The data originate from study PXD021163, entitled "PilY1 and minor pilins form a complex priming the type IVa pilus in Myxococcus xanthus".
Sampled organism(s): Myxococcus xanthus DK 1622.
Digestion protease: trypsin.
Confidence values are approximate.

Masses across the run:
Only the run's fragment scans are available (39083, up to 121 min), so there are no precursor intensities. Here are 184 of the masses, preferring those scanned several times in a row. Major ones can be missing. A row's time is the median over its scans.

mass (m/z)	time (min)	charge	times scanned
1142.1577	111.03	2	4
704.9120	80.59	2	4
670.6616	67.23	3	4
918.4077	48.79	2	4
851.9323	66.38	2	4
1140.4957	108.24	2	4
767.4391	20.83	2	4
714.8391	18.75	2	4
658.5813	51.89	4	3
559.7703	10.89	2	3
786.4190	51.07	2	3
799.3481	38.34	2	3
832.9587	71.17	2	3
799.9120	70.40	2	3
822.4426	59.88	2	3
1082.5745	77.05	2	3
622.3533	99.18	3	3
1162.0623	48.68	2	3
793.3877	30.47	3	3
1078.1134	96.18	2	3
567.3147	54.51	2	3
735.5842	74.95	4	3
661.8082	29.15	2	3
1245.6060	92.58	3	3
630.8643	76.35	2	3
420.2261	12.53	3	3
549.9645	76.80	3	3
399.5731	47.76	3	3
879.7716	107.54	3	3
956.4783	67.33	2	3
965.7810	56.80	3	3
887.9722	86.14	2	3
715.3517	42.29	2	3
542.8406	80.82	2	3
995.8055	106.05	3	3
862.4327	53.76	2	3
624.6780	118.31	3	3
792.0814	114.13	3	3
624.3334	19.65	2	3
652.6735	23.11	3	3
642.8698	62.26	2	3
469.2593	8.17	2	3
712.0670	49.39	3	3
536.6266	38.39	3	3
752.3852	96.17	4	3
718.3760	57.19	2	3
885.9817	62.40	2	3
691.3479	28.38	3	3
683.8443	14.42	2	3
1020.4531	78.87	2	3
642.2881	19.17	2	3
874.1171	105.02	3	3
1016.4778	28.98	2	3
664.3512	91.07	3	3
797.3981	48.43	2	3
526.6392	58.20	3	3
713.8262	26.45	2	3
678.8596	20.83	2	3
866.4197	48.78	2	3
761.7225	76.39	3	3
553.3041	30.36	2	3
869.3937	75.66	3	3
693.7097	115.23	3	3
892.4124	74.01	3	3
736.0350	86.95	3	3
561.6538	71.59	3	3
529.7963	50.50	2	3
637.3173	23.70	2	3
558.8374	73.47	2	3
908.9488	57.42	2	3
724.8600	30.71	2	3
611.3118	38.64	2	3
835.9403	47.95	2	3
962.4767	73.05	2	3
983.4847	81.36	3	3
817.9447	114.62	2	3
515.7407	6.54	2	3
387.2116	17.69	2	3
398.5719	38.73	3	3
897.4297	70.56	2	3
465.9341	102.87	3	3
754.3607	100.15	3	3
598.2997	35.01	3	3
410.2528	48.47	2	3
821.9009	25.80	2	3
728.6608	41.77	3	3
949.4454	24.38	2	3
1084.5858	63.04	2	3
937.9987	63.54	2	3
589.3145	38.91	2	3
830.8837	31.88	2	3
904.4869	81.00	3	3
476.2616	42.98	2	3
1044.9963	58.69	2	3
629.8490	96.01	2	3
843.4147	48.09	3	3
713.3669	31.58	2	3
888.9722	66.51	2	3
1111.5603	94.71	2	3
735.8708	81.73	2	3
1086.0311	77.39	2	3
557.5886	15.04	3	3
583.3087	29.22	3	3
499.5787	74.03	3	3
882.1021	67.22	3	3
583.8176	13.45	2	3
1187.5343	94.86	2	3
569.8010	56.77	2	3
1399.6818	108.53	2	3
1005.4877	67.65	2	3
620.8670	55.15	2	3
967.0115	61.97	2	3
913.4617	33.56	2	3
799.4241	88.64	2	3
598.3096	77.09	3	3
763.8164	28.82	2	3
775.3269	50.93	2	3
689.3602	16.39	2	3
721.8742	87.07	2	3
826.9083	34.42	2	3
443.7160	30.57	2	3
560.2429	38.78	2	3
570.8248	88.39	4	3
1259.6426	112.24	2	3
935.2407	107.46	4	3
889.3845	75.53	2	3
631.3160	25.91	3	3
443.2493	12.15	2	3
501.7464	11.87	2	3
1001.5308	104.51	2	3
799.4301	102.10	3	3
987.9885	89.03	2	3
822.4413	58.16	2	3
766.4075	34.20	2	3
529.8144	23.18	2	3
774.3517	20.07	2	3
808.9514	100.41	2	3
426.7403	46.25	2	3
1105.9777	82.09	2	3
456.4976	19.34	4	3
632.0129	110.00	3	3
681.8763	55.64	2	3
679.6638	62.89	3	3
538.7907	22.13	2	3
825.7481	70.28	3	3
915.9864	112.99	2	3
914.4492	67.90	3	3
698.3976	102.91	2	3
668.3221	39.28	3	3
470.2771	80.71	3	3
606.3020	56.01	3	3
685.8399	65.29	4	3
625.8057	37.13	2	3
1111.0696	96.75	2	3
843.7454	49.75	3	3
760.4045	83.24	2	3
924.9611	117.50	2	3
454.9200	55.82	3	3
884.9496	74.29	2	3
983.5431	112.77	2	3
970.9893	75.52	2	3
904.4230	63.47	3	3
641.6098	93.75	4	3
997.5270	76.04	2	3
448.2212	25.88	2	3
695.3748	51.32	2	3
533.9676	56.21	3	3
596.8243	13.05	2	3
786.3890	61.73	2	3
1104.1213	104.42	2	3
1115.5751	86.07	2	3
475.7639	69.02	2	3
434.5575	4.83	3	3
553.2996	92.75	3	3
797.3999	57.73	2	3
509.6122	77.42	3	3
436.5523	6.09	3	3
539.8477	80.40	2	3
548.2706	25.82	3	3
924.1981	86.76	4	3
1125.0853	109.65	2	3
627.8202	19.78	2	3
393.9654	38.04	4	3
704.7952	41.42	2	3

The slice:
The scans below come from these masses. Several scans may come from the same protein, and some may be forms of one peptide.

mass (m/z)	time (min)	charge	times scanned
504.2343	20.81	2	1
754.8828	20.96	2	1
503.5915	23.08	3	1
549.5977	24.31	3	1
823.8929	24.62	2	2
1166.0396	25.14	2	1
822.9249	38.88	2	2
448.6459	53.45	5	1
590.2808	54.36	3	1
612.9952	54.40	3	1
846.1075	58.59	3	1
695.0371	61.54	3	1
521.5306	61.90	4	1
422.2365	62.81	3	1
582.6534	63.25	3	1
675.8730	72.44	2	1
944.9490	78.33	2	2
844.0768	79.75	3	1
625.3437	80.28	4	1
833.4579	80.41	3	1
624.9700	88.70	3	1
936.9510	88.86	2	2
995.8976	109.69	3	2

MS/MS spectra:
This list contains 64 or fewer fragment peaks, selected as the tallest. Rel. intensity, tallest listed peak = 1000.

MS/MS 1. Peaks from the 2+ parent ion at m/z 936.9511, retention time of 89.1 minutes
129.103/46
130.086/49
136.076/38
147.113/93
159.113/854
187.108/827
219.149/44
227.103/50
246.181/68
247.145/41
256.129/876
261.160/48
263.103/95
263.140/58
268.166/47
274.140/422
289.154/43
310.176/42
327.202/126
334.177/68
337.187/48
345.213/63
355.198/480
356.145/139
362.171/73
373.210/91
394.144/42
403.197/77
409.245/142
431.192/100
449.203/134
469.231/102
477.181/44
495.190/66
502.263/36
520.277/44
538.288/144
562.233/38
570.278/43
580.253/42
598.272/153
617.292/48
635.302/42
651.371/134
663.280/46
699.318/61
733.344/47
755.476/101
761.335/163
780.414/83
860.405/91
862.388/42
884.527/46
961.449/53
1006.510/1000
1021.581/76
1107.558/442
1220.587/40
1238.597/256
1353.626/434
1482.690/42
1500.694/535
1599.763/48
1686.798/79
Labelled peaks: 147.113 -> y1 | 246.181 -> y2 | 409.245 -> y3 | 538.288 -> y4 | 651.371 -> y5 | 780.414 -> y6 | 1006.510 -> y8 | 1107.558 -> y9 | 1238.597 -> y10 | 1353.626 -> y11 | 1500.694 -> y12 | 1599.763 -> y13 | 1686.798 -> y14 | 187.108 -> b2 | 274.140 -> b3 | 373.210 -> b4 | 520.277 -> b5 | 635.302 -> b6 | 129.103 -> y1-H2O | 130.086 -> y1-NH3 | 1220.587 -> y10-H2O | 1482.690 -> y12-H2O | 256.129 -> b3-H2O | 355.198 -> b4-H2O | 502.263 -> b5-H2O | 617.292 -> b6-H2O | 159.113 -> a2 | 345.213 -> a4 | 219.149 -> internal VF-CO | 227.103 -> internal PE | 247.145 -> internal VF | 263.103 -> internal FD | 263.140 -> internal YV | 334.177 -> internal SVF | 356.145 -> internal PEE | 362.171 -> internal VFD | 394.144 -> internal FDM | 449.203 -> internal SVFD | 469.231 -> internal PEEL | 495.190 -> internal FDMT | 598.272 -> internal PEELE | 761.335 -> internal PEELEY | 136.076 -> imm(Y)
Best match: SVSVFDMTPEELEYVK - 99%
From: Peptidyl-prolyl cis-trans isomerase (MXAN_7110, Q1CWK0)

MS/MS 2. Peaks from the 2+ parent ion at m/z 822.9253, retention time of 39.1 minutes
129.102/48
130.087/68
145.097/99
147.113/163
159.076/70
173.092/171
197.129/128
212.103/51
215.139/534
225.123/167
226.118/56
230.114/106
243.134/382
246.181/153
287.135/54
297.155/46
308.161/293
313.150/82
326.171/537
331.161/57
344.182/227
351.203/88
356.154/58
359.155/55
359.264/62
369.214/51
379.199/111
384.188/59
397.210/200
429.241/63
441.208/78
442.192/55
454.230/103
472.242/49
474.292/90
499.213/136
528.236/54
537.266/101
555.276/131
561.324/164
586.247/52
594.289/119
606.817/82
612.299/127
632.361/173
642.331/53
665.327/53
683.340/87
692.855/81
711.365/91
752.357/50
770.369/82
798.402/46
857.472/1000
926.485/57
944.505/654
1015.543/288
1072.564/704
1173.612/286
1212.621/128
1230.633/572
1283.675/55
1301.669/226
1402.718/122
Labelled peaks: 147.113 -> y1 | 246.181 -> y2 | 359.264 -> y3 | 474.292 -> y4 | 561.324 -> y5 | 632.361 -> y6 | 857.472 -> y8 | 429.241 -> y8^2 | 944.505 -> y9 | 1015.543 -> y10 | 1072.564 -> y11 | 1173.612 -> y12 | 1230.633 -> y13 | 1301.669 -> y14 | 1402.718 -> y15 | 243.134 -> b2 | 344.182 -> b3 | 472.242 -> b5 | 129.102 -> y1-H2O | 130.087 -> y1-NH3 | 1212.621 -> y13-H2O | 606.817 -> y13-H2O^2 | 642.331 -> y14-H2O^2 | 692.855 -> y15-H2O^2 | 225.123 -> b2-H2O | 326.171 -> b3-H2O | 397.210 -> b4-H2O | 454.230 -> b5-H2O | 555.276 -> b6-H2O | 612.299 -> b7-H2O | 683.340 -> b8-H2O | 770.369 -> b9-H2O | 215.139 -> a2 | 145.097 -> internal TA-CO | 159.076 -> internal GT | 173.092 -> internal TA | 212.103 -> internal TAG-H2O | 226.118 -> internal PQ | 230.114 -> internal TAG | 287.135 -> internal QAS | 297.155 -> internal PQA | 313.150 -> internal SPQ | 331.161 -> internal TAGT | 384.188 -> internal ASPQ | 499.213 -> internal PQASD
Best match: ELTAGTGASPQASDIVK - 99%
From: Peptidyl-prolyl cis-trans isomerase (MXAN_7110, Q1CWK0)

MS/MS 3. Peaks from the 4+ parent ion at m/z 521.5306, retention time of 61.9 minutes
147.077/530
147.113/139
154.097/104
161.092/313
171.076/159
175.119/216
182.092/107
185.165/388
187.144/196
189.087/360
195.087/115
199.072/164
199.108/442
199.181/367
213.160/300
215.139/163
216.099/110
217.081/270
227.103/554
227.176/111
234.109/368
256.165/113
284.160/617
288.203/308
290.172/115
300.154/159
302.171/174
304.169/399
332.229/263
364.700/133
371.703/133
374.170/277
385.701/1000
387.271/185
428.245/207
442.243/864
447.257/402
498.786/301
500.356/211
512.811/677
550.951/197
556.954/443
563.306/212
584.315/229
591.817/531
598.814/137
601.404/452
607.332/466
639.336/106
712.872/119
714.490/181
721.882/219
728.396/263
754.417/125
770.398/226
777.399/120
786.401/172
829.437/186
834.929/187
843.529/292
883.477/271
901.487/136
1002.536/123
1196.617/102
Labelled peaks: 147.113 -> y1 | 332.229 -> y3 | 447.257 -> y4 | 584.315 -> y5 | 754.417 -> y7 | 901.487 -> y8 | 1002.536 -> y9 | 1196.617 -> y11 | 598.814 -> y11^2 | 721.882 -> y13^2 | 786.401 -> y14^2 | 834.929 -> y15^2 | 556.954 -> y15^3 | 189.087 -> b2 | 302.171 -> b3 | 591.817 -> b11^2 | 639.336 -> y12-H2O^2 | 712.872 -> y13-H2O^2 | 777.399 -> y14-H2O^2 | 171.076 -> b2-H2O | 284.160 -> b3-H2O | 161.092 -> a2 | 374.170 -> internal PEF
Best match: STILPEFVGHTFAVHN(+0.98)GKK - 98%
From: Small ribosomal subunit protein uS19 (rpsS, Q1D771)

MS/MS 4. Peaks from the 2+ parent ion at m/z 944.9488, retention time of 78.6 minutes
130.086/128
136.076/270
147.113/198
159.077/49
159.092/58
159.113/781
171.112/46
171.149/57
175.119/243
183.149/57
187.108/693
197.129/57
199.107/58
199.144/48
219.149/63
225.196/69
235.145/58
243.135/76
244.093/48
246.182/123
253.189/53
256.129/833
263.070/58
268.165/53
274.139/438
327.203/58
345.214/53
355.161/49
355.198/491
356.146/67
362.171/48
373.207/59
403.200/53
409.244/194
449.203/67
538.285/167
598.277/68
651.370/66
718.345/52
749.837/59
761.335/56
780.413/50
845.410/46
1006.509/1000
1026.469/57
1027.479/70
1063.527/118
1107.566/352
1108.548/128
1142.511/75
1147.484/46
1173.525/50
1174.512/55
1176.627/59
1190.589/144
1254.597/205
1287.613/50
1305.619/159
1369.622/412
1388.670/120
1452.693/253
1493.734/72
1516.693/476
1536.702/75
Relative to scan 1, this peptide measures about 16.00 Da heavier. Recurring here: scan 1's y1, y2, y3, y4, y5, y6, y8 and y9. Shifted by that mass: scan 1's y10 to 1254.597, y11 to 1369.622, y12 to 1516.693.
Labelled peaks: 147.113 -> y1 | 246.182 -> y2 | 409.244 -> y3 | 538.285 -> y4 | 651.370 -> y5 | 780.413 -> y6 | 1006.509 -> y8 | 1107.566 -> y9 | 1254.597 -> y10 | 1369.622 -> y11 | 1516.693 -> y12 | 187.108 -> b2 | 274.139 -> b3 | 373.207 -> b4 | 130.086 -> y1-NH3 | 1190.589 -> y10-CH4SO | 1305.619 -> y11-CH4SO | 1452.693 -> y12-CH4SO | 749.837 -> y12-H2O^2 | 256.129 -> b3-H2O | 355.198 -> b4-H2O | 718.345 -> b7-CH4SO | 1287.613 -> b12-CH4SO | 159.113 -> a2 | 345.214 -> a4 | 171.112 -> internal TP-CO | 199.107 -> internal TP | 243.135 -> internal EL | 263.070 -> internal DM(+15.99) | 356.146 -> internal PEE | 362.171 -> internal VFD | 449.203 -> internal SVFD | 761.335 -> internal PEELEY | 136.076 -> imm(Y)
Best match: SVSVFDM(+15.99)TPEELEYVK - 99%
From: Peptidyl-prolyl cis-trans isomerase (MXAN_7110, Q1CWK0)

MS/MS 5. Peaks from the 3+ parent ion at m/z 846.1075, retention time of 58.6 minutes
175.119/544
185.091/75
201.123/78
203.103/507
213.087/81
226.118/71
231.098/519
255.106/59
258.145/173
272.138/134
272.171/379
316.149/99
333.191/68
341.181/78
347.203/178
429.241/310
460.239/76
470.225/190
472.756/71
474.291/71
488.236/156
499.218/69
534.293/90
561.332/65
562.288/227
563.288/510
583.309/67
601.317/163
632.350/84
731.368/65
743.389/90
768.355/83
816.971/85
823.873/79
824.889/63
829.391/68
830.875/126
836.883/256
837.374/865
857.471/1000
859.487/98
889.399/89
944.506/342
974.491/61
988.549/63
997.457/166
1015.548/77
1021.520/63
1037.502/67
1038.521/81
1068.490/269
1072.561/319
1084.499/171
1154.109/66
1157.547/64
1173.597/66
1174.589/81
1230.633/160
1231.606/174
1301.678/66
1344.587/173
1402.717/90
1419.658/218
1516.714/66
Compared with scan 2, this peptide measures about 891.46 Da heavier. Shared peaks include that scan's y8, y8^2, y9, y10, y11, y13, y14 and y15.
Labelled peaks: 474.291 -> y4 | 857.471 -> y8 | 429.241 -> y8^2 | 944.506 -> y9 | 472.756 -> y9^2 | 1015.548 -> y10 | 1072.561 -> y11 | 1230.633 -> y13 | 1301.678 -> y14 | 1402.717 -> y15 | 231.098 -> b2 | 488.236 -> b5 | 601.317 -> b6 | 1021.520 -> b9 | 743.389 -> y7-NH3 | 213.087 -> b2-H2O | 470.225 -> b5-H2O | 583.309 -> b6-H2O | 203.103 -> a2 | 460.239 -> a5 | 185.091 -> internal SP | 226.118 -> internal PQ | 258.145 -> internal KE | 316.149 -> internal SDI | 499.218 -> internal PQASD | 534.293 -> internal IYKE
Best match: TESGLIYKELTAGTGASPQASDIVK - 99%
From: Peptidyl-prolyl cis-trans isomerase (MXAN_7110, Q1CWK0)

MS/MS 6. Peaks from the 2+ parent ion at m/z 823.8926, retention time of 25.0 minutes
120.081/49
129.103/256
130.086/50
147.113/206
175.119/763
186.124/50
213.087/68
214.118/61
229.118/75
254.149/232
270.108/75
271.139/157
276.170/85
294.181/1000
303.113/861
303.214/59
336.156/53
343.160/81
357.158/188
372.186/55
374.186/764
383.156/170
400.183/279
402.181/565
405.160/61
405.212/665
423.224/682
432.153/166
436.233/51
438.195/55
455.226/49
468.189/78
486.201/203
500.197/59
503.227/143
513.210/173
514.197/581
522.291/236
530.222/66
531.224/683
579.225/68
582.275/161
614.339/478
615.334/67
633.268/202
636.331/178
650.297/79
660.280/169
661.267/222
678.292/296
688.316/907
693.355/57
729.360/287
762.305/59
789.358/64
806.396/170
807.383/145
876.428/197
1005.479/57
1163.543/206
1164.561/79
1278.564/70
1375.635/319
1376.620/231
Labelled peaks: 175.119 -> y1 | 303.214 -> y2 | 614.339 -> y5 | 729.360 -> y6 | 876.428 -> y7 | 1005.479 -> y8 | 1163.543 -> y10 | 582.275 -> y10^2 | 1278.564 -> y11 | 1375.635 -> y12 | 688.316 -> y12^2 | 254.149 -> b3-H2O | 270.108 -> internal PDG | 500.197 -> internal PDGTE | 120.081 -> imm(F)
Best match: GTLPDGTEFDSSHKR - 99%
From: Peptidyl-prolyl cis-trans isomerase (MXAN_7110, Q1CWK0)

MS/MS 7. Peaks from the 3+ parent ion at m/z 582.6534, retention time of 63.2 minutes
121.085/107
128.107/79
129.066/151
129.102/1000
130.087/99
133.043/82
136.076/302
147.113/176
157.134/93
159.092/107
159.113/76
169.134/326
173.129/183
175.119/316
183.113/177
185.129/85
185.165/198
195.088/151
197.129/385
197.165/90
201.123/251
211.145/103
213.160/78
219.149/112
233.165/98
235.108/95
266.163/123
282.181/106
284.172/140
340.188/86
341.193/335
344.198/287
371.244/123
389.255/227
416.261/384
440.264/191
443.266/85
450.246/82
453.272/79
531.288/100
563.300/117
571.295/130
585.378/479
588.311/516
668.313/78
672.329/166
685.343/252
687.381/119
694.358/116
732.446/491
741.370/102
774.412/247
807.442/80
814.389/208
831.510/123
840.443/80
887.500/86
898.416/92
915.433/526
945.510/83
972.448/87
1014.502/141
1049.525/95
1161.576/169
Labelled peaks: 147.113 -> y1 | 284.172 -> y2 | 341.193 -> y3 | 440.264 -> y4 | 571.295 -> y5 | 685.343 -> y6 | 814.389 -> y7 | 915.433 -> y8 | 1014.502 -> y9 | 1161.576 -> y10 | 389.255 -> b3 | 585.378 -> b5 | 732.446 -> b6 | 831.510 -> b7 | 416.261 -> b7^2 | 129.102 -> y1-H2O | 130.087 -> y1-NH3 | 266.163 -> y2-H2O | 668.313 -> y6-NH3 | 898.416 -> y8-NH3 | 371.244 -> b3-H2O | 344.198 -> internal PVF | 443.266 -> internal PVFV
Best match: KFIPVFVTENMVGHK - 99%
From: Small ribosomal subunit protein uS19 (rpsS, Q1D771)

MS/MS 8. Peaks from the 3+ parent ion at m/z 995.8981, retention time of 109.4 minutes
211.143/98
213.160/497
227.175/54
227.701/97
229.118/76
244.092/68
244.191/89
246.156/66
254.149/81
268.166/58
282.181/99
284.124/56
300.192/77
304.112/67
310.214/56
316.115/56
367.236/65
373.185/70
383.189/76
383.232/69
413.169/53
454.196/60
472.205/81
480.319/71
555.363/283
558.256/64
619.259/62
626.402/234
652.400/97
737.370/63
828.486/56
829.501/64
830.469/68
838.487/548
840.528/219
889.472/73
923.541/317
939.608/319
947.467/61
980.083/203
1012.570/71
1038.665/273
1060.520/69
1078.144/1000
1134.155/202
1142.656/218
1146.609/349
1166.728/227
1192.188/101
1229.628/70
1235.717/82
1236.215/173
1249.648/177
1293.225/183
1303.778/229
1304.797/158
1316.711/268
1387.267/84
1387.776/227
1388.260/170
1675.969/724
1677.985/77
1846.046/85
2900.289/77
Labelled peaks: 246.156 -> y2 | 555.363 -> y5 | 626.402 -> y6 | 840.528 -> y8 | 939.608 -> y9 | 1038.665 -> y10 | 1166.728 -> y11 | 1303.778 -> y12 | 652.400 -> y12^2 | 1675.969 -> y15 | 838.487 -> y15^2 | 923.541 -> y17^2 | 980.083 -> y18^2 | 1078.144 -> y20^2 | 1142.656 -> y21^2 | 1192.188 -> y22^2 | 1235.717 -> y23^2 | 1293.225 -> y24^2 | 1387.267 -> y26^2 | 213.160 -> b2 | 300.192 -> b3 | 1134.155 -> y21-NH3^2 | 282.181 -> b3-H2O | 383.232 -> b4-H2O | 211.143 -> internal LP | 229.118 -> internal VE | 268.166 -> internal GLP | 304.112 -> internal STD | 310.214 -> internal PVL | 367.236 -> internal PVLG | 373.185 -> internal PFQ | 480.319 -> internal PVLGL | 737.370 -> internal PFQHQV | 1236.215 -> y23^2 isotope | 1387.776 -> y26^2 isotope
Best match: LVSTDSVEPVLGLPFQHQVVTLAPLVAR - 99%
From: ribose-phosphate diphosphokinase (MXAN_7156, Q1CWF4)

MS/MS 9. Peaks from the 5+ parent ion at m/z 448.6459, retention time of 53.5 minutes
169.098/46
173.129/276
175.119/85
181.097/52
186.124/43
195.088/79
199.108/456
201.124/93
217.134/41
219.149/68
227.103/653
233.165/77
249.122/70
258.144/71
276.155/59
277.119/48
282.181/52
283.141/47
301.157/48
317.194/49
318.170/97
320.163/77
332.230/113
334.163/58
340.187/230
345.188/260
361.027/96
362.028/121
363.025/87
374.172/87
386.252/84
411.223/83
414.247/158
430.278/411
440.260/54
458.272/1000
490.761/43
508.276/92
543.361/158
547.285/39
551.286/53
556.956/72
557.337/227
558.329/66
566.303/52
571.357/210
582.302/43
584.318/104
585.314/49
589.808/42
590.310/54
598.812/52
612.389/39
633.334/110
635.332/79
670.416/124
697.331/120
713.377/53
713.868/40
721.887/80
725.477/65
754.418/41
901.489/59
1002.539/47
Relative to scan 3, this peptide measures about 156.10 Da heavier. The peaks in common include scan 3's y3, y5, y7, y8, y9, y11^2, y13^2 and y15^3. Moved by the same mass: scan 3's b2 to 345.188 (b3 here), b3 to 458.272 (b4 here).
Labelled peaks: 332.230 -> y3 | 584.318 -> y5 | 754.418 -> y7 | 901.489 -> y8 | 1002.539 -> y9 | 598.812 -> y11^2 | 721.887 -> y13^2 | 556.956 -> y15^3 | 345.188 -> b3 | 458.272 -> b4 | 571.357 -> b5 | 589.808 -> y11-H2O^2 | 440.260 -> b4-H2O | 317.194 -> a3 | 430.278 -> a4 | 543.361 -> a5 | 320.163 -> internal TFA | 340.187 -> internal LPE | 374.172 -> internal PEF | 590.310 -> y11-H2O^2 isotope
Best match: RSTILPEFVGHTFAVHN(+0.98)GKK - 98%
From: Small ribosomal subunit protein uS19 (rpsS, Q1D771)

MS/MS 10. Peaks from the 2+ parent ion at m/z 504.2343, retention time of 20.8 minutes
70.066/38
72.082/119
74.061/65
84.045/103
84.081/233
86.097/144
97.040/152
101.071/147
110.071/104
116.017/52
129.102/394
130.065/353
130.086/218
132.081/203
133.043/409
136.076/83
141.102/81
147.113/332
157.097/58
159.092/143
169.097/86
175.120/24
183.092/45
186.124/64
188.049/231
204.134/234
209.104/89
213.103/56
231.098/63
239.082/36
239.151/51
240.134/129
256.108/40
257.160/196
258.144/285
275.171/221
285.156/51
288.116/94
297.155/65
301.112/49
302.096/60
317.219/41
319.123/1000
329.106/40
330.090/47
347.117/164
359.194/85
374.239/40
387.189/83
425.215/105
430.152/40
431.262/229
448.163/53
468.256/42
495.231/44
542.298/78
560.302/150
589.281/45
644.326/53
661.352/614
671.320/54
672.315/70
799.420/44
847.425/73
Labelled peaks: 147.113 -> y1 | 275.171 -> y2 | 374.239 -> y3 | 431.262 -> y4 | 560.302 -> y5 | 661.352 -> y6 | 847.425 -> y7 | 347.117 -> b2 | 448.163 -> b3 | 129.102 -> y1-H2O | 130.086 -> y1-NH3 | 257.160 -> y2-H2O | 258.144 -> y2-NH3 | 542.298 -> y5-H2O | 644.326 -> y6-NH3 | 329.106 -> b2-H2O | 430.152 -> b3-H2O | 133.043 -> a1 | 319.123 -> a2 | 495.231 -> precursor-H2O^2 | 157.097 -> internal GV | 231.098 -> internal TE | 285.156 -> internal GVQ | 288.116 -> internal TEG | 387.189 -> internal TEGV | 72.082 -> imm(V) | 74.061 -> imm(T) | 84.045 -> imm(E-H2O) | 84.081 -> imm(K-NH3) | 101.071 -> imm(Q) | 159.092 -> imm(W)
Best match: C(+57.02)WTEGVQK - 99%
From: Peptidyl-prolyl cis-trans isomerase (MXAN_7110, Q1CWK0)

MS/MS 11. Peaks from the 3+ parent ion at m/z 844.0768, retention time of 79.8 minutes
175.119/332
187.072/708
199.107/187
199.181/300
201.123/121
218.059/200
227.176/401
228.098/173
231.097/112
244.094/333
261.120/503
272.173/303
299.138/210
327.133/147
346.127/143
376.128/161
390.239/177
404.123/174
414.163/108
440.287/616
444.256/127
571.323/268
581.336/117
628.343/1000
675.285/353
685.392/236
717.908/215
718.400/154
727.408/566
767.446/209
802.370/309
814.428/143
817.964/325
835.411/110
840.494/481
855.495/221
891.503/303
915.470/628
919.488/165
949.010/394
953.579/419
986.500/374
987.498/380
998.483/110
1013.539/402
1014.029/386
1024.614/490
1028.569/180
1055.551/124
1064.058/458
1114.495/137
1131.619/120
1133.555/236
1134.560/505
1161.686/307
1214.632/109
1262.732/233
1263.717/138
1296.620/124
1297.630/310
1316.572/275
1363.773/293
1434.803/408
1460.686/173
Labelled peaks: 175.119 -> y1 | 571.323 -> y5 | 628.343 -> y6 | 727.408 -> y7 | 840.494 -> y8 | 953.579 -> y9 | 1024.614 -> y10 | 1161.686 -> y11 | 581.336 -> y11^2 | 1262.732 -> y12 | 1363.773 -> y13 | 1434.803 -> y14 | 717.908 -> y14^2 | 767.446 -> y15^2 | 817.964 -> y16^2 | 891.503 -> y17^2 | 949.010 -> y18^2 | 1013.539 -> y19^2 | 1064.058 -> y20^2 | 187.072 -> b2 | 244.094 -> b3 | 404.123 -> b4 | 1055.551 -> y20-NH3^2 | 376.128 -> a4 | 199.181 -> internal LL-CO | 201.123 -> internal TV | 218.059 -> internal GC(+57.02) | 227.176 -> internal LL | 231.097 -> internal TE | 346.127 -> internal TED
Best match: DAGC(+57.02)TEDFTVATTHALLVGPAVER - 99%
From: ribose-phosphate diphosphokinase (MXAN_7156, Q1CWF4)

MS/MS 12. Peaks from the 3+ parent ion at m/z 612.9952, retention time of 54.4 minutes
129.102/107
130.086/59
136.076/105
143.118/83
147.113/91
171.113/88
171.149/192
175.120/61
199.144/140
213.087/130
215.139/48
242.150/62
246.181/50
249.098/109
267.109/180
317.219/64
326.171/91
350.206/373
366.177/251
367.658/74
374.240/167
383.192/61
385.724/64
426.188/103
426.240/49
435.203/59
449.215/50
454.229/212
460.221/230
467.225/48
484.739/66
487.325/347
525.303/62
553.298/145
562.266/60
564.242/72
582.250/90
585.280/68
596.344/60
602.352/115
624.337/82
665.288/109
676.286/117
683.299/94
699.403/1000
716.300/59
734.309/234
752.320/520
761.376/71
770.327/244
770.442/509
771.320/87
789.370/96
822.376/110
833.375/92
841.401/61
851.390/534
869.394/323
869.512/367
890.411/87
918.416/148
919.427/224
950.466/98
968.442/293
Labelled peaks: 147.113 -> y1 | 246.181 -> y2 | 317.219 -> y3 | 374.240 -> y4 | 487.325 -> y5 | 602.352 -> y6 | 699.403 -> y7 | 350.206 -> y7^2 | 770.442 -> y8 | 385.724 -> y8^2 | 869.512 -> y9 | 267.109 -> b2 | 366.177 -> b3 | 467.225 -> b4 | 582.250 -> b5 | 683.299 -> b6 | 770.327 -> b7 | 869.394 -> b8 | 435.203 -> b8^2 | 484.739 -> b9^2 | 129.102 -> y1-H2O | 130.086 -> y1-NH3 | 249.098 -> b2-H2O | 449.215 -> b4-H2O | 564.242 -> b5-H2O | 665.288 -> b6-H2O | 752.320 -> b7-H2O | 851.390 -> b8-H2O | 950.466 -> b9-H2O | 841.401 -> a8 | 143.118 -> internal VA-CO | 171.113 -> internal VA | 171.149 -> internal VV-CO | 199.144 -> internal VV | 213.087 -> internal PD | 242.150 -> internal LGA | 326.171 -> internal PDL | 383.192 -> internal VAPD | 454.229 -> internal PDLGA | 553.298 -> internal PDLGAV
Best match: EHVTDTSVVVAPDLGAVK - 99%
From: ribose-phosphate diphosphokinase (MXAN_7156, Q1CWF4)

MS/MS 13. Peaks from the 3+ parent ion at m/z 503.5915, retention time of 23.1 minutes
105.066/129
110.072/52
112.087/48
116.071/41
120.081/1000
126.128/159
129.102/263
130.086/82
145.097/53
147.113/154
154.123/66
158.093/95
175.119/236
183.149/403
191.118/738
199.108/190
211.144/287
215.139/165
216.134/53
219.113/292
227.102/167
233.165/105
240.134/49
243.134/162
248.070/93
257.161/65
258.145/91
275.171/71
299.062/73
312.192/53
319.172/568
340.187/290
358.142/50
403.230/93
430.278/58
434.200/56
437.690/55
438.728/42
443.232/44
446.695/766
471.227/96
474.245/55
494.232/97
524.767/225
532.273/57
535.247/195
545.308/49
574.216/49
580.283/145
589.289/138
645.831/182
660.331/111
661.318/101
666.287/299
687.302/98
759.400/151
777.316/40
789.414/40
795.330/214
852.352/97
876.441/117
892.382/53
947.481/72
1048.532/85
Labelled peaks: 147.113 -> y1 | 275.171 -> y2 | 403.230 -> y4 | 532.273 -> y5 | 661.318 -> y6 | 789.414 -> y7 | 876.441 -> y8 | 438.728 -> y8^2 | 947.481 -> y9 | 474.245 -> y9^2 | 1048.532 -> y10 | 524.767 -> y10^2 | 589.289 -> y11^2 | 645.831 -> y12^2 | 219.113 -> b2 | 129.102 -> y1-H2O | 130.086 -> y1-NH3 | 257.161 -> y2-H2O | 258.145 -> y2-NH3 | 580.283 -> y11-H2O^2 | 443.232 -> b4-H2O | 191.118 -> a2 | 120.081 -> imm(F)
Best match: AFLETASKEEGAQK - 99%
From: Peptidyl-prolyl cis-trans isomerase (MXAN_7110, Q1CWK0)

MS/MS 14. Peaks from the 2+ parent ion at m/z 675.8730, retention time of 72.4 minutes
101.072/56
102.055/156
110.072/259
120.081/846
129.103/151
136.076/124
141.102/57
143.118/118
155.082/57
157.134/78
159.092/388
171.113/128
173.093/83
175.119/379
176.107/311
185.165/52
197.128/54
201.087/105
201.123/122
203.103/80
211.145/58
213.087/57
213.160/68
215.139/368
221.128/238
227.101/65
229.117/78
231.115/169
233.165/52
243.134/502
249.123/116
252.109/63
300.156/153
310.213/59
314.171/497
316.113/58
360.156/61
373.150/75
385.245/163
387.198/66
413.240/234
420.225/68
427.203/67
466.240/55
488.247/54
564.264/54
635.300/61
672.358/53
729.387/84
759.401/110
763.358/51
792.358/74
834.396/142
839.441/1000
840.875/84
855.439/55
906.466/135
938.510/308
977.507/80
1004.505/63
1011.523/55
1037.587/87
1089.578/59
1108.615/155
Labelled peaks: 175.119 -> y1 | 466.240 -> y4 | 839.441 -> y7 | 420.225 -> y7^2 | 938.510 -> y8 | 1037.587 -> y9 | 1108.615 -> y10 | 243.134 -> b2 | 314.171 -> b3 | 413.240 -> b4 | 215.139 -> a2 | 385.245 -> a4 | 300.156 -> internal EAV | 102.055 -> imm(E) | 136.076 -> imm(Y)
Best match: LEAVVPYLGYAR - 99%
From: ribose-phosphate diphosphokinase (MXAN_7156, Q1CWF4)
Probable co-eluting peptide: FTEADLEALGGHPELLAVAQAHHDR, charge 4, m/z 675.09; its peaks: 249.123 -> b2 | 427.203 -> y3 | 564.264 -> y4 | 635.300 -> y5 | 763.358 -> y6 | 834.396 -> y7 | 1004.505 -> y9

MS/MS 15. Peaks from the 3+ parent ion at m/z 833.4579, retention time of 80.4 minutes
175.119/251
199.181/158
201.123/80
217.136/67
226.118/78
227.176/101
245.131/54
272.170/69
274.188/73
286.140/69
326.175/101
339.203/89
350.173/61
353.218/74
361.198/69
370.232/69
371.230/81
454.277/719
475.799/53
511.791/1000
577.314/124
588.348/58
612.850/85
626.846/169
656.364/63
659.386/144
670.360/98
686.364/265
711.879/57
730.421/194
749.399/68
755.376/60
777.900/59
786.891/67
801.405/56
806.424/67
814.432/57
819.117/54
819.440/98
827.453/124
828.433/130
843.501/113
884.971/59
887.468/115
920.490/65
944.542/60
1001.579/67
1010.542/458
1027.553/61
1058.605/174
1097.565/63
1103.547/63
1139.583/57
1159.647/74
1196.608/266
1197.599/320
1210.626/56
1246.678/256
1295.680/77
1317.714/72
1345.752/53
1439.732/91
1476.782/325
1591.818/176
Labelled peaks: 175.119 -> y1 | 588.348 -> y6 | 659.386 -> y7 | 730.421 -> y8 | 843.501 -> y9 | 944.542 -> y10 | 1001.579 -> y11 | 1058.605 -> y12 | 1159.647 -> y13 | 1246.678 -> y14 | 1345.752 -> y15 | 1476.782 -> y16 | 1591.818 -> y17 | 370.232 -> b3 | 454.277 -> b8^2 | 511.791 -> b9^2 | 577.314 -> b10^2 | 626.846 -> b11^2 | 670.360 -> b12^2 | 749.399 -> b14^2 | 777.900 -> b15^2 | 828.433 -> b16^2 | 884.971 -> b17^2 | 920.490 -> b18^2 | 711.879 -> b13-H2O^2 | 819.440 -> b16-H2O^2 | 1097.565 -> b23-NH3^2 | 827.453 -> precursor-H2O^3 | 199.181 -> internal IL-CO | 227.176 -> internal IL
Best match: GRRPILVDDMVSTGGTLAAAAGTLR - 99%
From: ribose-phosphate diphosphokinase (MXAN_7156, Q1CWF4)

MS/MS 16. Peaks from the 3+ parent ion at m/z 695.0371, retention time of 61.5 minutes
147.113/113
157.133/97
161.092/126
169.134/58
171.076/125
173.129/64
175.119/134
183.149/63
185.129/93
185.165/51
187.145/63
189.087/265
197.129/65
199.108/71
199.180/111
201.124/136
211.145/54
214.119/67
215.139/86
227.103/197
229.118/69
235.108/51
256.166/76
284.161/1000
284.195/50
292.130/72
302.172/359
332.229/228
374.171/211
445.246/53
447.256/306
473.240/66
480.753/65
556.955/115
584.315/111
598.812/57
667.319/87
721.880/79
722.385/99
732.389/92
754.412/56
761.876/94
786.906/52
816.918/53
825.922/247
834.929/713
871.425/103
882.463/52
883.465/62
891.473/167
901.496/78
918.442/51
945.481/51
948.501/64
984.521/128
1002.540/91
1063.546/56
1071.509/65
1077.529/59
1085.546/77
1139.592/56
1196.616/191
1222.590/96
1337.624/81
Same neutral mass as scan 3, in a different charge state and at about the same time. Shared peaks include that scan's y4, y5, y8, y9, y11, y11^2, y13^2 and y15^2.
Labelled peaks: 147.113 -> y1 | 332.229 -> y3 | 447.256 -> y4 | 584.315 -> y5 | 901.496 -> y8 | 1002.540 -> y9 | 1139.592 -> y10 | 1196.616 -> y11 | 598.812 -> y11^2 | 721.880 -> y13^2 | 834.929 -> y15^2 | 891.473 -> y16^2 | 189.087 -> b2 | 302.172 -> b3 | 984.521 -> y9-H2O | 825.922 -> y15-H2O^2 | 882.463 -> y16-H2O^2 | 171.076 -> b2-H2O | 284.161 -> b3-H2O | 161.092 -> a2 | 183.149 -> internal LP-CO | 187.145 -> internal TI-CO | 197.129 -> internal TI-H2O | 199.108 -> internal PE-CO | 211.145 -> internal LP | 215.139 -> internal TI | 227.103 -> internal PE | 374.171 -> internal PEF | 473.240 -> internal PEFV | 667.319 -> internal PEFVGH | 722.385 -> y13^2 isotope
Best match: STILPEFVGHTFAVHN(+0.98)GKK - 99%
From: Small ribosomal subunit protein uS19 (rpsS, Q1D771)

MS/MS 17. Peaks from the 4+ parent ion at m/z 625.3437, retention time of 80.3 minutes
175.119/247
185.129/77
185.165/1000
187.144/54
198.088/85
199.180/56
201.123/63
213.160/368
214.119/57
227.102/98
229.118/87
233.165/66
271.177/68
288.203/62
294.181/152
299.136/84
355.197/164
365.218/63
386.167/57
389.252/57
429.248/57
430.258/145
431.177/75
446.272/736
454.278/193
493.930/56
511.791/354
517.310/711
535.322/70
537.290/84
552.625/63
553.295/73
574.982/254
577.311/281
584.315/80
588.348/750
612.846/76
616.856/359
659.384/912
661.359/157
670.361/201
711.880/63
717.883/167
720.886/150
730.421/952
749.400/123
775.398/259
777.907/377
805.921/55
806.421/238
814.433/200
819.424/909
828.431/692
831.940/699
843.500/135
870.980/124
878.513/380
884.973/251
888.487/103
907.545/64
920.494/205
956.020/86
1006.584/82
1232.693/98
The same neutral mass as scan 15, at another charge and at about the same time. Recurring here: scan 15's b16^2, b17^2, b18^2, y1, y6, y7, y8 and y9.
Labelled peaks: 175.119 -> y1 | 288.203 -> y2 | 389.252 -> y3 | 446.272 -> y4 | 517.310 -> y5 | 588.348 -> y6 | 659.384 -> y7 | 730.421 -> y8 | 843.500 -> y9 | 907.545 -> b8 | 454.278 -> b8^2 | 511.791 -> b9^2 | 577.311 -> b10^2 | 670.361 -> b12^2 | 720.886 -> b13^2 | 749.400 -> b14^2 | 777.907 -> b15^2 | 828.431 -> b16^2 | 552.625 -> b16^3 | 884.973 -> b17^2 | 920.494 -> b18^2 | 661.359 -> b20^3 | 271.177 -> y2-NH3 | 429.248 -> y4-NH3 | 711.880 -> b13-H2O^2 | 819.424 -> b16-H2O^2 | 185.129 -> internal LA | 185.165 -> internal LV-CO | 213.160 -> internal LV | 214.119 -> internal AAA
Best match: GRRPILVDDMVSTGGTLAAAAGTLR - 99%
From: ribose-phosphate diphosphokinase (MXAN_7156, Q1CWF4)

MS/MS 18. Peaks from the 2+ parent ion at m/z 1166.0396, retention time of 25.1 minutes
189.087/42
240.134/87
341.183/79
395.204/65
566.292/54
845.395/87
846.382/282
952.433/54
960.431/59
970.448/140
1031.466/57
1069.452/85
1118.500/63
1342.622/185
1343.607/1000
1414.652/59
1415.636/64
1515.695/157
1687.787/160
Labelled peaks: 845.395 -> y7 | 960.431 -> y8 | 1031.466 -> y9 | 1118.500 -> y10 | 1343.607 -> y13 | 1414.652 -> y14 | 1515.695 -> y15 | 1687.787 -> y17 | 970.448 -> b11-H2O | 189.087 -> a2 | 240.134 -> internal PAA | 341.183 -> internal TPAA
Best match: TDSTPAATATAPGASAN(+0.98)PQTEDQK - 30%; else TDSTPAATATAPGASANPQTEDQ(+0.98)K - 25%; else TDSTPAATATAPGASANPQ(+0.98)TEDQK - 25%
The site of the modification is ambiguous.
From: Peptidyl-prolyl cis-trans isomerase (MXAN_7110, Q1CWK0)

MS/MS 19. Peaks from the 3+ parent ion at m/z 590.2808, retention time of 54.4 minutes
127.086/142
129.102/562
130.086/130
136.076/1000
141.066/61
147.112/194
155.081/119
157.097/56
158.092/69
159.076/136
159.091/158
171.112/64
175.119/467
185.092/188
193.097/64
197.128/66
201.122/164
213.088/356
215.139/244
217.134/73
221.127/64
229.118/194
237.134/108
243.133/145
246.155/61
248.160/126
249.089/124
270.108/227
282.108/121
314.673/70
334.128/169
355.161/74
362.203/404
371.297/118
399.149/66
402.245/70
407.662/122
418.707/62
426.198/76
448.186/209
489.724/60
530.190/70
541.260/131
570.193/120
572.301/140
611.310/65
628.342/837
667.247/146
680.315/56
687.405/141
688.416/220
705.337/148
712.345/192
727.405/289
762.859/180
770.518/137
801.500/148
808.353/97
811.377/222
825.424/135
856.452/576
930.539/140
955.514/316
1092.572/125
Labelled peaks: 175.119 -> y1 | 402.245 -> y3 | 628.342 -> y5 | 314.673 -> y5^2 | 727.405 -> y6 | 856.452 -> y7 | 955.514 -> y8 | 1092.572 -> y9 | 705.337 -> y12^2 | 762.859 -> y13^2 | 811.377 -> y14^2 | 541.260 -> y14^3 | 407.662 -> b7^2 | 158.092 -> y1-NH3 | 611.310 -> y5-NH3 | 448.186 -> b8-H2O^2 | 217.134 -> a2 | 270.108 -> internal PDG | 355.161 -> internal PEQ | 399.149 -> internal PDGE | 530.190 -> internal PDGEM | 667.247 -> internal PDGEMH
Best match: FPDGEMHVEVPEQVR - 99%
From: ribose-phosphate diphosphokinase (MXAN_7156, Q1CWF4)

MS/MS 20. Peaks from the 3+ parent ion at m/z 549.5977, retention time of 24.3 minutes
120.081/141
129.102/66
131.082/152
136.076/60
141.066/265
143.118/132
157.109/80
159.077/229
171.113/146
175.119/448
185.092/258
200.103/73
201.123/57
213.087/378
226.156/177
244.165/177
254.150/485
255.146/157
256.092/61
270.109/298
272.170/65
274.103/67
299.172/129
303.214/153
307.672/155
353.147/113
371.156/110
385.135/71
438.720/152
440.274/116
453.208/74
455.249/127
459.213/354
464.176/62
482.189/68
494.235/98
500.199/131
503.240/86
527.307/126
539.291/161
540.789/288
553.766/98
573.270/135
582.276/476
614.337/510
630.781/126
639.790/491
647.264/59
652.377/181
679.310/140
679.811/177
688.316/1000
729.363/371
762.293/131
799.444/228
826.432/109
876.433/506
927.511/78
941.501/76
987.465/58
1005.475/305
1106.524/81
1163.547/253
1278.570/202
The same neutral mass as scan 6, in a different charge state. Recurring here: scan 6's y5, y6, y7, y8, y10, y10^2, y11 and y12^2.
Labelled peaks: 175.119 -> y1 | 303.214 -> y2 | 440.274 -> y3 | 527.307 -> y4 | 614.337 -> y5 | 307.672 -> y5^2 | 729.363 -> y6 | 876.433 -> y7 | 438.720 -> y7^2 | 1005.475 -> y8 | 503.240 -> y8^2 | 1106.524 -> y9 | 553.766 -> y9^2 | 1163.547 -> y10 | 582.276 -> y10^2 | 1278.570 -> y11 | 639.790 -> y11^2 | 688.316 -> y12^2 | 459.213 -> y12^3 | 159.077 -> b2 | 157.109 -> y1-H2O | 987.465 -> y8-H2O | 494.235 -> y8-H2O^2 | 573.270 -> y10-H2O^2 | 630.781 -> y11-H2O^2 | 679.310 -> y12-H2O^2 | 141.066 -> b2-H2O | 254.150 -> b3-H2O | 131.082 -> a2 | 244.165 -> a3 | 185.092 -> internal PD-CO | 213.087 -> internal PD | 256.092 -> internal DGT-H2O | 270.109 -> internal PDG | 274.103 -> internal DGT | 371.156 -> internal PDGT | 500.199 -> internal PDGTE | 647.264 -> internal PDGTEF | 120.081 -> imm(F) | 679.811 -> y12-H2O^2 isotope
Best match: GTLPDGTEFDSSHKR - 99%
From: Peptidyl-prolyl cis-trans isomerase (MXAN_7110, Q1CWK0)

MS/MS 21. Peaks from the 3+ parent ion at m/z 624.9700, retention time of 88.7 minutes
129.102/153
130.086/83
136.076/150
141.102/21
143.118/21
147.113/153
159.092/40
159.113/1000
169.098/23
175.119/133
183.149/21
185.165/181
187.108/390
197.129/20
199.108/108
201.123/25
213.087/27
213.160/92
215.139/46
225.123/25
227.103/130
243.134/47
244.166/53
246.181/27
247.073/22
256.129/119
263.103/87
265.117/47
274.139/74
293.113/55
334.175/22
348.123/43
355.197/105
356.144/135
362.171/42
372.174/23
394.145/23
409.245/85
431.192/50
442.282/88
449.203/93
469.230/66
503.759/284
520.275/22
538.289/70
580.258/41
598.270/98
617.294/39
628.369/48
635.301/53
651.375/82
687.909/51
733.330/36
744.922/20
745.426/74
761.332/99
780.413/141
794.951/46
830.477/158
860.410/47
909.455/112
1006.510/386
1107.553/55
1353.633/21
The same neutral mass as scan 1, at another charge and at about the same time. The peaks in common include scan 1's y2, y3, y4, y5, y6, y8, y9 and y11.
Labelled peaks: 147.113 -> y1 | 246.181 -> y2 | 409.245 -> y3 | 538.289 -> y4 | 651.375 -> y5 | 780.413 -> y6 | 909.455 -> y7 | 1006.510 -> y8 | 503.759 -> y8^2 | 1107.553 -> y9 | 1353.633 -> y11 | 187.108 -> b2 | 274.139 -> b3 | 520.275 -> b5 | 635.301 -> b6 | 129.102 -> y1-H2O | 130.086 -> y1-NH3 | 169.098 -> b2-H2O | 256.129 -> b3-H2O | 355.197 -> b4-H2O | 617.294 -> b6-H2O | 159.113 -> a2 | 199.108 -> internal TP | 215.139 -> internal EL-CO | 225.123 -> internal EL-H2O | 227.103 -> internal PE | 243.134 -> internal EL | 247.073 -> internal DM | 263.103 -> internal FD | 265.117 -> internal EY-CO | 293.113 -> internal EY | 334.175 -> internal SVF | 348.123 -> internal DMT | 356.144 -> internal PEE | 362.171 -> internal VFD | 372.174 -> internal EEL | 394.145 -> internal FDM | 449.203 -> internal SVFD | 469.230 -> internal PEEL | 598.270 -> internal PEELE | 761.332 -> internal PEELEY | 136.076 -> imm(Y)
Best match: SVSVFDMTPEELEYVK - 99%
From: Peptidyl-prolyl cis-trans isomerase (MXAN_7110, Q1CWK0)

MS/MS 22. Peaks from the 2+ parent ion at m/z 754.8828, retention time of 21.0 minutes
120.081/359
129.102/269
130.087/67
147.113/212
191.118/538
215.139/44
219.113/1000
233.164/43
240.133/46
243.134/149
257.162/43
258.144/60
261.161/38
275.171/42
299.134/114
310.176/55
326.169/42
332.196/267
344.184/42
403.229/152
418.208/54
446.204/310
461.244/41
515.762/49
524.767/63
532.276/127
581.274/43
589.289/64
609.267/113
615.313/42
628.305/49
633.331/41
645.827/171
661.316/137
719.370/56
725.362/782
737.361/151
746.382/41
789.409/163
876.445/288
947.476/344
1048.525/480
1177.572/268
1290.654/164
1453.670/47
The same neutral mass as scan 13, in a different charge state, but 2 min earlier. The peaks in common include scan 13's y6, y7, y8, y9, y10, y10^2, y11^2 and y12^2.
Labelled peaks: 147.113 -> y1 | 275.171 -> y2 | 403.229 -> y4 | 532.276 -> y5 | 661.316 -> y6 | 789.409 -> y7 | 876.445 -> y8 | 947.476 -> y9 | 1048.525 -> y10 | 524.767 -> y10^2 | 1177.572 -> y11 | 589.289 -> y11^2 | 1290.654 -> y12 | 645.827 -> y12^2 | 719.370 -> y13^2 | 219.113 -> b2 | 332.196 -> b3 | 461.244 -> b4 | 633.331 -> b6 | 129.102 -> y1-H2O | 130.087 -> y1-NH3 | 257.162 -> y2-H2O | 258.144 -> y2-NH3 | 515.762 -> y10-H2O^2 | 615.313 -> b6-H2O | 191.118 -> a2 | 746.382 -> precursor-NH3^2 | 215.139 -> internal LE-CO | 233.164 -> internal FL-CO | 243.134 -> internal LE | 261.161 -> internal FL | 326.169 -> internal LET-H2O | 344.184 -> internal LET | 120.081 -> imm(F)
Best match: AFLETASKEEGAQK - 99%
From: Peptidyl-prolyl cis-trans isomerase (MXAN_7110, Q1CWK0)

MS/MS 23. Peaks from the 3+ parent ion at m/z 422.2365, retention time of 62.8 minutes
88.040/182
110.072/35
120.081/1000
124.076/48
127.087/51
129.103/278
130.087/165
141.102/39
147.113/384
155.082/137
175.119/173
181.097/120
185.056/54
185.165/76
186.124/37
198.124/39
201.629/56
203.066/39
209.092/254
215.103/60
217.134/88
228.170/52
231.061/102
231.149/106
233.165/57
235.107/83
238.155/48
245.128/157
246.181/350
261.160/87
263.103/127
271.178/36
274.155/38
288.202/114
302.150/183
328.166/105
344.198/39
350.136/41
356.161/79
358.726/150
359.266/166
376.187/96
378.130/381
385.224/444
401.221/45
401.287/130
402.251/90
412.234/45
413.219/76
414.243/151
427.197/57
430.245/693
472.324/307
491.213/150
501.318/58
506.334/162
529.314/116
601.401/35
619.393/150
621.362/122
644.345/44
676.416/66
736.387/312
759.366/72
Labelled peaks: 147.113 -> y1 | 246.181 -> y2 | 359.266 -> y3 | 506.334 -> y4 | 621.362 -> y5 | 736.387 -> y6 | 186.124 -> b2 | 430.245 -> b4 | 529.314 -> b5 | 644.345 -> b6 | 759.366 -> b7 | 129.103 -> y1-H2O | 130.087 -> y1-NH3 | 228.170 -> y2-H2O | 412.234 -> b4-H2O | 413.219 -> b4-NH3 | 402.251 -> a4 | 501.318 -> a5 | 127.087 -> internal GP-CO | 155.082 -> internal GP | 203.066 -> internal DD-CO | 215.103 -> internal VD | 217.134 -> internal PF-CO | 231.061 -> internal DD | 233.165 -> internal FL-CO | 235.107 -> internal DF-CO | 245.128 -> internal PF | 261.160 -> internal FL | 263.103 -> internal DF | 302.150 -> internal GPF | 344.198 -> internal PFV | 376.187 -> internal DFL | 378.130 -> internal DDF | 401.221 -> internal GPFV | 491.213 -> internal DDFL | 88.040 -> imm(D) | 120.081 -> imm(F)
Best match: KGPFVDDFLVK - 99%
From: Small ribosomal subunit protein uS19 (rpsS, Q1D771)

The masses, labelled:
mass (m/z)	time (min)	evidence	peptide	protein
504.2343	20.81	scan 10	C(+57.02)WTEGVQK	Peptidyl-prolyl cis-trans isomerase (Q1CWK0)
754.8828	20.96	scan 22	AFLETASKEEGAQK	Peptidyl-prolyl cis-trans isomerase (Q1CWK0)
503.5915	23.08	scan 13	AFLETASKEEGAQK	Peptidyl-prolyl cis-trans isomerase (Q1CWK0)
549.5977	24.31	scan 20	GTLPDGTEFDSSHKR	Peptidyl-prolyl cis-trans isomerase (Q1CWK0)
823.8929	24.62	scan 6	GTLPDGTEFDSSHKR	Peptidyl-prolyl cis-trans isomerase (Q1CWK0)
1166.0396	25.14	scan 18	TDSTPAATATAPGASAN(+0.98)PQTEDQK (site uncertain)	Peptidyl-prolyl cis-trans isomerase (Q1CWK0)
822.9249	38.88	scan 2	ELTAGTGASPQASDIVK	Peptidyl-prolyl cis-trans isomerase (Q1CWK0)
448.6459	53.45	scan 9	RSTILPEFVGHTFAVHN(+0.98)GKK	rpsS
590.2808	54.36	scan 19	FPDGEMHVEVPEQVR	ribose-phosphate diphosphokinase (Q1CWF4)
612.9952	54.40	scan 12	EHVTDTSVVVAPDLGAVK	ribose-phosphate diphosphokinase (Q1CWF4)
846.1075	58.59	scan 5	TESGLIYKELTAGTGASPQASDIVK	Peptidyl-prolyl cis-trans isomerase (Q1CWK0)
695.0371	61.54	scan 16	STILPEFVGHTFAVHN(+0.98)GKK	rpsS
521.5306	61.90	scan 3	STILPEFVGHTFAVHN(+0.98)GKK	rpsS
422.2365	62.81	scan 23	KGPFVDDFLVK	rpsS
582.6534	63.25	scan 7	KFIPVFVTENMVGHK	rpsS
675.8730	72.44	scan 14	LEAVVPYLGYAR	ribose-phosphate diphosphokinase (Q1CWF4)
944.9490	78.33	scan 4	SVSVFDM(+15.99)TPEELEYVK	Peptidyl-prolyl cis-trans isomerase (Q1CWK0)
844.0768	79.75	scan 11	DAGC(+57.02)TEDFTVATTHALLVGPAVER	ribose-phosphate diphosphokinase (Q1CWF4)
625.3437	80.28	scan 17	GRRPILVDDMVSTGGTLAAAAGTLR	ribose-phosphate diphosphokinase (Q1CWF4)
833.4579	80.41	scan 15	GRRPILVDDMVSTGGTLAAAAGTLR	ribose-phosphate diphosphokinase (Q1CWF4)
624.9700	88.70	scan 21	SVSVFDMTPEELEYVK	Peptidyl-prolyl cis-trans isomerase (Q1CWK0)
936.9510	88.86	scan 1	SVSVFDMTPEELEYVK	Peptidyl-prolyl cis-trans isomerase (Q1CWK0)
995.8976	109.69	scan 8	LVSTDSVEPVLGLPFQHQVVTLAPLVAR	ribose-phosphate diphosphokinase (Q1CWF4)

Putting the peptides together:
- Scans 1, 2, 4, 5, 6, 10, 13, 18, 20, 21 and 22: 7 peptides of Peptidyl-prolyl cis-trans isomerase (MXAN_7110, Q1CWK0). These scans cover residues 22-45, 57-72, 116-154, 159-173 and 187-194 of its 259 residues.
- Scans 3, 7, 9, 16 and 23: 4 peptides of Small ribosomal subunit protein uS19 (rpsS, Q1D771). These scans cover residues 7-17 and 37-70 of its 95 residues.
- Scans 8, 11, 12, 14, 15, 17 and 19: 6 peptides of ribose-phosphate diphosphokinase (MXAN_7156, Q1CWF4). These scans cover residues 37-51, 87-98, 159-176, 213-261 and 270-297 of its 301 residues.